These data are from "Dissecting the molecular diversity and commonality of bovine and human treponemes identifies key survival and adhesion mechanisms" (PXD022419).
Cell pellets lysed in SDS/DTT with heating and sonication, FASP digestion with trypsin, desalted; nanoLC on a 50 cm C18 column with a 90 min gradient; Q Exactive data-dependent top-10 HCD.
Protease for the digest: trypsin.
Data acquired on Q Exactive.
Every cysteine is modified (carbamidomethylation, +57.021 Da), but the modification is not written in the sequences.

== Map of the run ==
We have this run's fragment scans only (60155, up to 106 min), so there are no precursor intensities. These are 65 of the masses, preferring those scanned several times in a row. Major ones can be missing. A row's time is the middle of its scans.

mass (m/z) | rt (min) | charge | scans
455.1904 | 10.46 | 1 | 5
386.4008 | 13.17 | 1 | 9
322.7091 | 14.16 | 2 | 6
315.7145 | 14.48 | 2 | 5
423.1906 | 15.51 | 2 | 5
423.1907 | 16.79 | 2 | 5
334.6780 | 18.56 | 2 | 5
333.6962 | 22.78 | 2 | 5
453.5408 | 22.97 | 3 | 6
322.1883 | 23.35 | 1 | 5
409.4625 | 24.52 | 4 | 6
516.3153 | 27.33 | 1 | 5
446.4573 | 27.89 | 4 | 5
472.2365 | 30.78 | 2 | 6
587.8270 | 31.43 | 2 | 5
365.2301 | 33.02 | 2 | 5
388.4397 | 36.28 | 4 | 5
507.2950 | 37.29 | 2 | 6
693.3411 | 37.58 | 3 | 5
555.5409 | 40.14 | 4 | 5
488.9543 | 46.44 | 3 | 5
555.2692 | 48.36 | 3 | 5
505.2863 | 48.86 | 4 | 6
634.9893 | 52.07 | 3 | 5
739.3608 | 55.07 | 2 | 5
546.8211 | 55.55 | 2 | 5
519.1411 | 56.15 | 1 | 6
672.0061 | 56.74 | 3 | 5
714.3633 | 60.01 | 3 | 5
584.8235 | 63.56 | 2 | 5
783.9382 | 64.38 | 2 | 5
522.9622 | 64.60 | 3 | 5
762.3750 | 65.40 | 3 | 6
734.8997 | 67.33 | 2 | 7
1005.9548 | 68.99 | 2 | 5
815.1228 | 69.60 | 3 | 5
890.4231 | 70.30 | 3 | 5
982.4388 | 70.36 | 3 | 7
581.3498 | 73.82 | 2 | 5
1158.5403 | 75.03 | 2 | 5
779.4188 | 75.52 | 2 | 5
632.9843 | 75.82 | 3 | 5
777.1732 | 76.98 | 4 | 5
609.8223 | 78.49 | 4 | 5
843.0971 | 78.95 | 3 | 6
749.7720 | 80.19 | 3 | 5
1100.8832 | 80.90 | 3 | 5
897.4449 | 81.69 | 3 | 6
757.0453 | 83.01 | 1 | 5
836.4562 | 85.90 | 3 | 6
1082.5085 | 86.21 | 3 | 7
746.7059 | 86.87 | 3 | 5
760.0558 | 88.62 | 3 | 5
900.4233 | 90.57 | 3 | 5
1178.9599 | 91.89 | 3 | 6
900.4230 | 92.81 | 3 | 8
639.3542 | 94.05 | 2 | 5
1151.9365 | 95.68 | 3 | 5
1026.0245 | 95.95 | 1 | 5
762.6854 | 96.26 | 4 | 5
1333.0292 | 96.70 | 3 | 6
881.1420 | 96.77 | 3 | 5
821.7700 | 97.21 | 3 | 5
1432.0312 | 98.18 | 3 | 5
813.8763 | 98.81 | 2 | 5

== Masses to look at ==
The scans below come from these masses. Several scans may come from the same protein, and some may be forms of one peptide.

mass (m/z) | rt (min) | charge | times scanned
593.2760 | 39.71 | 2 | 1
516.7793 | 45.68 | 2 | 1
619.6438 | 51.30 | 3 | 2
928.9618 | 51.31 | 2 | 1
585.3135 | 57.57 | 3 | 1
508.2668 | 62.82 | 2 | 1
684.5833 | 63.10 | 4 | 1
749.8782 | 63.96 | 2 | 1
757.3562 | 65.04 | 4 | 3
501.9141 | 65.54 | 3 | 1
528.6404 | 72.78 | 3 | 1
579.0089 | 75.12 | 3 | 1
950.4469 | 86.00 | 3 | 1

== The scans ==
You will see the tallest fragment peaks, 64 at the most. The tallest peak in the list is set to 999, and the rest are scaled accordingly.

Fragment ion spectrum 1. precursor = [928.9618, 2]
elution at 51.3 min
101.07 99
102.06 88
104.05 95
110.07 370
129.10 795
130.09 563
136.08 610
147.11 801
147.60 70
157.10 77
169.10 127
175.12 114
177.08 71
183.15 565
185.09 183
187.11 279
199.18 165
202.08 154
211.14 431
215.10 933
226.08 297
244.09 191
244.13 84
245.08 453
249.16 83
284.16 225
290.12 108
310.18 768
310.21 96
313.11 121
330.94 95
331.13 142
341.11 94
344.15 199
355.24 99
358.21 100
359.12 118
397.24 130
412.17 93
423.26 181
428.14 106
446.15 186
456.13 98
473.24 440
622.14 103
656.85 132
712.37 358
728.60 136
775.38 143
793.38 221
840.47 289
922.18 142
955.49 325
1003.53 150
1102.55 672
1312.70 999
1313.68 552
Candidates, best first:
1. VDENSPLFDKTGMLYK (high, 99%)
Matched peaks:
y1 147.11
y2 310.18
y3 423.26
y6 712.37
y7 840.47
y8 955.49
y9 1102.55
y11 1312.70
y11++ 656.85
b2 215.10
b3 344.15
y1-H2O 129.10
y1-NH3 130.09
a2 187.11
internal SP-CO 157.10
internal PL-CO 183.15
internal SP 185.09
internal NS 202.08
internal PL 211.14
internal EN-H2O 226.08
internal EN 244.09
internal DK 244.13
internal DE 245.08
internal TGM 290.12
internal ENS-H2O 313.11
internal ENS 331.13
internal DEN-H2O 341.11
internal DEN 359.12
internal DENS 446.15
internal PLFD 473.24
imm(E) 102.06
imm(M) 104.05
imm(Y) 136.08

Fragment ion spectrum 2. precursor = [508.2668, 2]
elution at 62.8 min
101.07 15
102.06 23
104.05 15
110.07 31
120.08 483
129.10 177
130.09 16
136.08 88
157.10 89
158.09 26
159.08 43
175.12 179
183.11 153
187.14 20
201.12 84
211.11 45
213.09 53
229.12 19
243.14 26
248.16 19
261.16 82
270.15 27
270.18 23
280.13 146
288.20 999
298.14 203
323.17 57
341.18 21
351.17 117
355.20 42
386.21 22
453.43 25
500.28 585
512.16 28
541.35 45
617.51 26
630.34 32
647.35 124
Candidates, best first:
1. (pyro)-QVSAFPDLR (high, 99%)
Matched peaks:
y1 175.12
y2 288.20
y4 500.28
y5 647.35
b2 211.11
b3 298.14
y1-NH3 158.09
y3-NH3 386.21
b3-H2O 280.13
b4-H2O 351.17
a2 183.11
a3 270.15
internal SA 159.08
internal DL-CO 201.12
internal PD 213.09
internal DL 229.12
imm(Q) 101.07
imm(F) 120.08

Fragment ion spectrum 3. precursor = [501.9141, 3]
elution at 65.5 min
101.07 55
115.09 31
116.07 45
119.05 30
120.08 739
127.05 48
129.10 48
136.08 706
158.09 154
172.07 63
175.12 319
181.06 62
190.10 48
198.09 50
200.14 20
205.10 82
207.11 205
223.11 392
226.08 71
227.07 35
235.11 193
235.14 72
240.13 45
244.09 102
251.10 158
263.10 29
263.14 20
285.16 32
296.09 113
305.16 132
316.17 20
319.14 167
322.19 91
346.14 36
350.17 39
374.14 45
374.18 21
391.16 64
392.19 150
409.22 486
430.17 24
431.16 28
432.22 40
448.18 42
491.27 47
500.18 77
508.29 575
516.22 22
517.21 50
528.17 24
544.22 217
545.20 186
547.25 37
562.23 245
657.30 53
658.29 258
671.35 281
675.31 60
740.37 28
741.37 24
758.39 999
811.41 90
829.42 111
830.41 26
Candidates, best first:
1. QDFGNLASYVSFR (high, 99%)
Matched peaks:
y1 175.12
y2 322.19
y3 409.22
y4 508.29
y5 671.35
y6 758.39
y7 829.42
b2 244.09
b3 391.16
b4 448.18
b5 562.23
b6 675.31
y1-NH3 158.09
y2-NH3 305.16
y3-NH3 392.19
y4-NH3 491.27
y6-H2O 740.37
y7-H2O 811.41
b2-H2O 226.08
b2-NH3 227.07
b3-NH3 374.14
b4-H2O 430.17
b4-NH3 431.16
b5-H2O 544.22
b5-NH3 545.20
b6-H2O 657.30
b6-NH3 658.29
a1 101.07
internal GN 172.07
internal FG 205.10
internal SF-CO 207.11
internal SY-CO 223.11
internal SF 235.11
internal YV-CO 235.14
internal SY 251.10
internal DF 263.10
internal YV 263.14
internal GNL 285.16
internal FGN 319.14
internal SYV 350.17
internal FGNL 432.22
imm(F) 120.08
imm(Y) 136.08

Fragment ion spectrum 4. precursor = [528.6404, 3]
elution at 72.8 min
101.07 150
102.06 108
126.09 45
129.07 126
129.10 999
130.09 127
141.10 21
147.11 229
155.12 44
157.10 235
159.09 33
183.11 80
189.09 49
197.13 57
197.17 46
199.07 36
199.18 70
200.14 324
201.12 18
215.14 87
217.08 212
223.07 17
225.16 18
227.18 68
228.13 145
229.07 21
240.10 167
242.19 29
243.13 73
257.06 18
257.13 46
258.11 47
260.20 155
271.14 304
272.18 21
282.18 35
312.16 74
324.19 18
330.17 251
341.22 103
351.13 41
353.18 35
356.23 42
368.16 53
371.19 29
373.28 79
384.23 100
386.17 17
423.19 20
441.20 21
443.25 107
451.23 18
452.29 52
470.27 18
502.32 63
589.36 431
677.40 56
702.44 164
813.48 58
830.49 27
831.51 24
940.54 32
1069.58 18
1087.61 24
Candidates, best first:
1. GVNLLEQQISEIIK (high, 99%)
Matched peaks:
y1 147.11
y2 260.20
y3 373.28
y4 502.32
y5 589.36
y6 702.44
y7 830.49
y9 1087.61
b2 157.10
b3 271.14
b4 384.23
y1-NH3 130.09
y2-H2O 242.19
y7-NH3 813.48
y8-H2O 940.54
y9-H2O 1069.58
a2 129.10
a4 356.23
internal IS-H2O 183.11
internal SE-CO 189.09
internal SE-H2O 199.07
internal LL-CO 199.18
internal NL-CO 200.14
internal IS 201.12
internal LE-CO 215.14
internal SE 217.08
internal LL 227.18
internal NL 228.13
internal EQ-H2O 240.10
internal LE 243.13
internal QQ 257.13
internal EQ 258.11
internal ISE-H2O 312.16
internal ISE 330.17
internal NLL 341.22
internal LEQ-H2O 353.18
internal EQQ-H2O 368.16
internal LEQ 371.19
internal EQQ 386.17
internal ISEI 443.25
internal NLLE 470.27
imm(Q) 101.07
imm(E) 102.06

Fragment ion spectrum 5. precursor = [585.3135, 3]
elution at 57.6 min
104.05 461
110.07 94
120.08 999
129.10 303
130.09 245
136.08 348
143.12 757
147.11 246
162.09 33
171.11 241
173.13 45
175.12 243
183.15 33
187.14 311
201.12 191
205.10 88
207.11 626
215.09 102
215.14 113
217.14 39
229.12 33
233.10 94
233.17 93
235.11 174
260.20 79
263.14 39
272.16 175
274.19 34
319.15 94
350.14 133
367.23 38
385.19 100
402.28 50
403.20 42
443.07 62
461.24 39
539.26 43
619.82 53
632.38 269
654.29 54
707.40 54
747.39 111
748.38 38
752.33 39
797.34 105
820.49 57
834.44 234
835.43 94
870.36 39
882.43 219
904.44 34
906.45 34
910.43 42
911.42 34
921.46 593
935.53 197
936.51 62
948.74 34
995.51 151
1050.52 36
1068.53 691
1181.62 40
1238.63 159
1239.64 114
Candidates, best first:
1. GLMTIGLFSSDTEKVR (high, 99%)
Matched peaks:
y1 175.12
y2 274.19
y3 402.28
y5 632.38
y6 747.39
y7 834.44
y8 921.46
y8++ 461.24
y9 1068.53
y10 1181.62
y11 1238.63
y11++ 619.82
b2 171.11
b4 403.20
y8-NH3 904.44
y9-H2O 1050.52
b4-H2O 385.19
a2 143.12
internal TI-CO 187.14
internal MT-CO 205.10
internal FS-CO 207.11
internal MT-H2O 215.09
internal TI 215.14
internal MT 233.10
internal FS 235.11
internal TIG 272.16
imm(M) 104.05
imm(F) 120.08

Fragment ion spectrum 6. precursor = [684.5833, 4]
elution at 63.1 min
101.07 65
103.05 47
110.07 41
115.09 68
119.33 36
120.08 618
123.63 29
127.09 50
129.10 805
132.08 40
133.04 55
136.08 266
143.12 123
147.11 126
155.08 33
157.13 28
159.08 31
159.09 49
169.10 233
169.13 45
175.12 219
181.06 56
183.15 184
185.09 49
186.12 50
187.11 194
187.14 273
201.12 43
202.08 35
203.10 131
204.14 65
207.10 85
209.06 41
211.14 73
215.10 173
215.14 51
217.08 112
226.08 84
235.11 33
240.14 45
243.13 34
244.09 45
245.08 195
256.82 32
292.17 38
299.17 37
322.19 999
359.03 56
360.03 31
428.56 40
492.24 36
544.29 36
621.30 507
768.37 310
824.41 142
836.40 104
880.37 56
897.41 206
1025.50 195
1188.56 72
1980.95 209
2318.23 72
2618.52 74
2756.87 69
Compared with scan 1, this peptide measures about 878.40 Da heavier. Recurring here: that scan's b2. Moved by the same mass: that scan's y1 to 1025.50 (y8 here), y2 to 1188.56 (y9 here), y9 to 1980.95 (y16 here).
Candidates, best first:
1. VDENSPLFDKTGMLYKEFPSDFR (fairly high, 90%)
Matched peaks:
y1 175.12
y2 322.19
y5 621.30
y6 768.37
y7 897.41
y8 1025.50
y9 1188.56
y16 1980.95
b2 215.10
a2 187.11
internal TG 159.08
internal PL-CO 183.15
internal SP 185.09
internal NS 202.08
internal PL 211.14
internal DE-CO 217.08
internal EN-H2O 226.08
internal EN 244.09
internal DE 245.08
internal FDKT 492.24
imm(F) 120.08
imm(Y) 136.08

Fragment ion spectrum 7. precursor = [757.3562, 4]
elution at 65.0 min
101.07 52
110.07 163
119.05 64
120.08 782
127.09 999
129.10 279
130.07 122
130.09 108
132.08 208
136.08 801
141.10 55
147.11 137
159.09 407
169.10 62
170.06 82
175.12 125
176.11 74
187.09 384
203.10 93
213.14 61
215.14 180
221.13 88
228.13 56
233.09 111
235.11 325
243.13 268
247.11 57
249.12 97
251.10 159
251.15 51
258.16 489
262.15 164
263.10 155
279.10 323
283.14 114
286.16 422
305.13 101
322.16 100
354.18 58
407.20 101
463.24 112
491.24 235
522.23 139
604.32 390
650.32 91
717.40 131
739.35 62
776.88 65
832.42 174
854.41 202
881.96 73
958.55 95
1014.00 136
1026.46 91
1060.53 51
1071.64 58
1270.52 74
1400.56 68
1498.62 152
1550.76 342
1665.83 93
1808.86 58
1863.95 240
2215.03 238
Candidates, best first:
1. VWYDFTPANAHLIVEDEGDGFKDMEK (fairly high, 90%)
Matched peaks:
y1 147.11
y3 407.20
y4 522.23
y5 650.32
y7 854.41
y9 1026.46
y11 1270.52
y20 2215.03
b2 286.16
y1-H2O 129.10
y1-NH3 130.09
y2-NH3++ 130.07
a2 258.16
internal PAN 283.14
internal PANA 354.18
internal PANAH 491.24
internal PANAHL 604.32
imm(H) 110.07
imm(F) 120.08
imm(Y) 136.08
imm(W) 159.09

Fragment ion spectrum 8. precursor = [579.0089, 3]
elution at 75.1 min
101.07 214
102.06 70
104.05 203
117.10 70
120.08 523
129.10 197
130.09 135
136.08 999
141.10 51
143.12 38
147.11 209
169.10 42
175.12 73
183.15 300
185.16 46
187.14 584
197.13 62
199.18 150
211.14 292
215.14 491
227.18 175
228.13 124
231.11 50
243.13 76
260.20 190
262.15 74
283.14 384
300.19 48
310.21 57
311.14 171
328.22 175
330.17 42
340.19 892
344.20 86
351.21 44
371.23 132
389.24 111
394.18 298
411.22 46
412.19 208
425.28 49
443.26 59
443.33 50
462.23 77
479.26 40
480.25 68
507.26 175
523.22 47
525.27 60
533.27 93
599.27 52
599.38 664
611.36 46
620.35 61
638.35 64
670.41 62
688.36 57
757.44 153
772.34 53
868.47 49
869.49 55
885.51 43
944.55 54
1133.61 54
Candidates, best first:
1. YFTLLIVQSAPLEIK (high, 99%)
Matched peaks:
y1 147.11
y2 260.20
y3 389.24
y5 599.38
y5++ 300.19
y6 670.41
y7 757.44
y8 885.51
y8++ 443.26
b2 311.14
b3 412.19
b4 525.27
b5 638.35
y1-H2O 129.10
y1-NH3 130.09
y3-H2O 371.23
y8-NH3 868.47
b3-H2O 394.18
b4-H2O 507.26
b5-H2O 620.35
a2 283.14
internal AP-CO 141.10
internal AP 169.10
internal PL-CO 183.15
internal TL-CO 187.14
internal TL-H2O 197.13
internal LL-CO 199.18
internal PL 211.14
internal TL 215.14
internal LL 227.18
internal VQ 228.13
internal LE 243.13
internal TLL-H2O 310.21
internal TLL 328.22
internal PLE 340.19
internal APLE 411.22
imm(Q) 101.07
imm(E) 102.06
imm(F) 120.08
imm(Y) 136.08

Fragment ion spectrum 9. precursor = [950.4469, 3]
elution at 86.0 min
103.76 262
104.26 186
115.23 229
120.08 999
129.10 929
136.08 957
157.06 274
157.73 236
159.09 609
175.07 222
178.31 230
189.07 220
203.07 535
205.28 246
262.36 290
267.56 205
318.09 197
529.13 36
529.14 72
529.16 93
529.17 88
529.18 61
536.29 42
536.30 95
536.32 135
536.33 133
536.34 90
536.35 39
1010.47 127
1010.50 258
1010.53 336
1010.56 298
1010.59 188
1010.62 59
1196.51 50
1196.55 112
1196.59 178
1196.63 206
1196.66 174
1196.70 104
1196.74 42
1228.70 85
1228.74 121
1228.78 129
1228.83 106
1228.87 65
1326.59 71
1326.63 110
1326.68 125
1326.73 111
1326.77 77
Candidates, best first:
1. SDDNDGGNALFAALEYWNGGFVFNKK (low, 60%)
Matched peaks:
y4 536.32
y9 1010.53
y10 1196.63
b2 203.07
b3 318.09
y1-H2O 129.10
b5-H2O 529.16
a2 175.07
imm(F) 120.08
imm(Y) 136.08
imm(W) 159.09

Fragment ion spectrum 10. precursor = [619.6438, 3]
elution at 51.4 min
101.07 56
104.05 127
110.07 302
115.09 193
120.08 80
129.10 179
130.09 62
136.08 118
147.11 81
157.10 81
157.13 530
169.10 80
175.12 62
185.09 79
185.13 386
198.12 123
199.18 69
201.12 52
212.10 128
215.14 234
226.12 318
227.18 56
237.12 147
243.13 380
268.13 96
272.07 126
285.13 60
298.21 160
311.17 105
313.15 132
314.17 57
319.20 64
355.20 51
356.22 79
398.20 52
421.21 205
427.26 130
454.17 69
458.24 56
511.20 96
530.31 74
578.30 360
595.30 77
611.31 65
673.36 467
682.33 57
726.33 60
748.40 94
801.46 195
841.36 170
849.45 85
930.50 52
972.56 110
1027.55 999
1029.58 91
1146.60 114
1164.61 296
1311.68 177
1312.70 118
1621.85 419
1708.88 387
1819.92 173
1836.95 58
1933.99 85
Candidates, best first:
1. VDENSPLFDKTGMLYK (low, 60%)
Matched peaks:
y1 147.11
y11 1312.70
y1-H2O 129.10
y1-NH3 130.09
imm(M) 104.05
imm(F) 120.08
imm(Y) 136.08
Looks chimeric with: AILELPQSPNVFHPEKPSAVGSR, charge 4, m/z 619.09; its peaks: y1 175.12, b2 185.13, b3 298.21, b4 427.26, y7 673.36, y8 801.46, y9 930.50, y10 1027.55, y11 1164.61, y12 1311.68, y15 1621.85, y16 1708.88, y17 1836.95, y18 1933.99

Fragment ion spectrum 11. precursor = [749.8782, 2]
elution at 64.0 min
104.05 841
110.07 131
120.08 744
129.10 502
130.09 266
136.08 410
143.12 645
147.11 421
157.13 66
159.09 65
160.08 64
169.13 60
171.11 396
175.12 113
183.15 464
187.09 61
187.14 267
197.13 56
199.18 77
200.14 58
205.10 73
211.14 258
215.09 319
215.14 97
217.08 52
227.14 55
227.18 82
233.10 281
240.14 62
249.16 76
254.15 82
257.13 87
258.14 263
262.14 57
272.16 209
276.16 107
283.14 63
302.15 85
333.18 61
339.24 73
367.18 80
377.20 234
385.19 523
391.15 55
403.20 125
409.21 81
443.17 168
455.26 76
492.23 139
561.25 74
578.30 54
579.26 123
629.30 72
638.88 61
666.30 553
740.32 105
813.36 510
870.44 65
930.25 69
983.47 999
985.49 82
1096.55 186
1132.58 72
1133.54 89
Compared with scan 5, this peptide measures about 255.18 Da lighter. The peaks in common include that scan's b2 and b4. Moved by the same mass: that scan's y5 to 377.20 (y3 here), y7 to 579.26 (y5 here), y8 to 666.30 (y6 here), y9 to 813.36 (y7 here), y11 to 983.47 (y9 here).
Candidates, best first:
1. GLMTIGLFSSDTEK (high, 99%)
Matched peaks:
y1 147.11
y2 276.16
y3 377.20
y4 492.23
y5 579.26
y6 666.30
y7 813.36
y9 983.47
y10 1096.55
b2 171.11
b3 302.15
b4 403.20
y1-H2O 129.10
y1-NH3 130.09
y2-H2O 258.14
y5-H2O 561.25
b4-H2O 385.19
a2 143.12
internal TI-CO 187.14
internal TI-H2O 197.13
internal MT-CO 205.10
internal MT-H2O 215.09
internal TI 215.14
internal DT 217.08
internal MT 233.10
internal TIG-H2O 254.15
internal TIG 272.16
internal SSDT 391.15
imm(M) 104.05
imm(F) 120.08

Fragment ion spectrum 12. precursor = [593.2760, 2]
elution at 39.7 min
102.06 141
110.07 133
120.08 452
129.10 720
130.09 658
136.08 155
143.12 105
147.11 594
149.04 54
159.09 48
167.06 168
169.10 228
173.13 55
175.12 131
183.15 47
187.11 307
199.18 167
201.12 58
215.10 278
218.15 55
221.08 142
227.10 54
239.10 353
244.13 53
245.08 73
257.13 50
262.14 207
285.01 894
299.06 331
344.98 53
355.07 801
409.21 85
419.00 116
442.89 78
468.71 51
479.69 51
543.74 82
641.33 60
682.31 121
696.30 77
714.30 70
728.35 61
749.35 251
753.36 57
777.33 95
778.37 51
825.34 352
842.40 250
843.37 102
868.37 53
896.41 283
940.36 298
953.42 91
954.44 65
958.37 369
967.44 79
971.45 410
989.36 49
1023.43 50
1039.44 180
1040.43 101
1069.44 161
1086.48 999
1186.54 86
Candidates, best first: none found

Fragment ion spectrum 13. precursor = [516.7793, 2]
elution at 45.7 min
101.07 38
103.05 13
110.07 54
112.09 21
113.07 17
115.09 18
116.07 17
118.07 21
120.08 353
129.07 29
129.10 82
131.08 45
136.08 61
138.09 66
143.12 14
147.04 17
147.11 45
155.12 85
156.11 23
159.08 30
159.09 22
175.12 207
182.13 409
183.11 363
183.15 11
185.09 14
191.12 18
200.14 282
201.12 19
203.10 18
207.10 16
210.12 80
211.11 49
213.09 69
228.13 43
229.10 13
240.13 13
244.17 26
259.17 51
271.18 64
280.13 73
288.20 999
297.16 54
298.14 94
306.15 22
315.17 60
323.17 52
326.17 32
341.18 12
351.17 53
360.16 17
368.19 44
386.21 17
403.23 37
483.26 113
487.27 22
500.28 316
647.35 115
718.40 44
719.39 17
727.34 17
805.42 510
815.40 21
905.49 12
Compared with scan 2, this peptide measures about 17.03 Da heavier. Shared peaks include scan 2's y1, y2, y4 and y5. Shifted by that mass: scan 2's b2 to 228.13, b3 to 315.17.
Candidates, best first:
1. QVSAFPDLR (high, 99%)
Matched peaks:
y1 175.12
y2 288.20
y3 403.23
y4 500.28
y5 647.35
y7 805.42
b2 228.13
b3 315.17
b4 386.21
y2-NH3 271.18
y4-NH3 483.26
b2-H2O 210.12
b2-NH3 211.11
b3-H2O 297.16
b3-NH3 298.14
b4-H2O 368.19
b7-H2O 727.34
a1 101.07
a2 200.14
internal SA-CO 131.08
internal SA 159.08
internal PD-CO 185.09
internal PD 213.09
internal SAF 306.15
internal PDL 326.17
internal FPD 360.16
imm(R-NH3) 112.09
imm(F) 120.08

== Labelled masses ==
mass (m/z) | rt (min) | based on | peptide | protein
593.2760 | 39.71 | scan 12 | unknown | -
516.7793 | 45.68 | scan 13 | QVSAFPDLR | Pyridoxal phosphate homeostasis protein (A0A0B7GYT0)
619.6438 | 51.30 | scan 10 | VDENSPLFDKTGMLYK (uncertain) | Uncharacterized protein (A0A0B7H068), if the peptide is right
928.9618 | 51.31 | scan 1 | VDENSPLFDKTGMLYK | Uncharacterized protein (A0A0B7H068)
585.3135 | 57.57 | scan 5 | GLMTIGLFSSDTEKVR | Pyridoxal phosphate homeostasis protein (A0A0B7GYT0)
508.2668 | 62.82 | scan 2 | (pyro)-QVSAFPDLR | Pyridoxal phosphate homeostasis protein (A0A0B7GYT0)
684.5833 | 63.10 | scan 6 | VDENSPLFDKTGMLYKEFPSDFR | Uncharacterized protein (A0A0B7H068)
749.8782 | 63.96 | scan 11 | GLMTIGLFSSDTEK | Pyridoxal phosphate homeostasis protein (A0A0B7GYT0)
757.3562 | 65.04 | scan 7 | VWYDFTPANAHLIVEDEGDGFKDMEK | Uncharacterized protein (A0A0B7H068)
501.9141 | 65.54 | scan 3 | QDFGNLASYVSFR | Uncharacterized protein (A0A0B7H068)
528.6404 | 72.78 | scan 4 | GVNLLEQQISEIIK | Uncharacterized protein (A0A0B7H068)
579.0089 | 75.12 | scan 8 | YFTLLIVQSAPLEIK | Uncharacterized protein (A0A0B7H068)
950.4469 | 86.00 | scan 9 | SDDNDGGNALFAALEYWNGGFVFNKK (uncertain) | Uncharacterized protein (A0A0B7H068), if the peptide is right

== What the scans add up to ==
- Scans 1, 3, 4, 6, 7 and 8: 6 peptides of Uncharacterized protein (TPHV1_40128, A0A0B7H068, Treponema phagedenis). These scans cover residues 9-31, 35-63, 80-105 and 120-132 of its 181 residues. Scans 9 and 10 may belong here too.
- Scans 2, 5, 11 and 13: 3 peptides of Pyridoxal phosphate homeostasis protein (FUT82_16385, A0A0B7GYT0, Treponema phagedenis). These scans cover residues 148-156 and 159-174 of its 232 residues.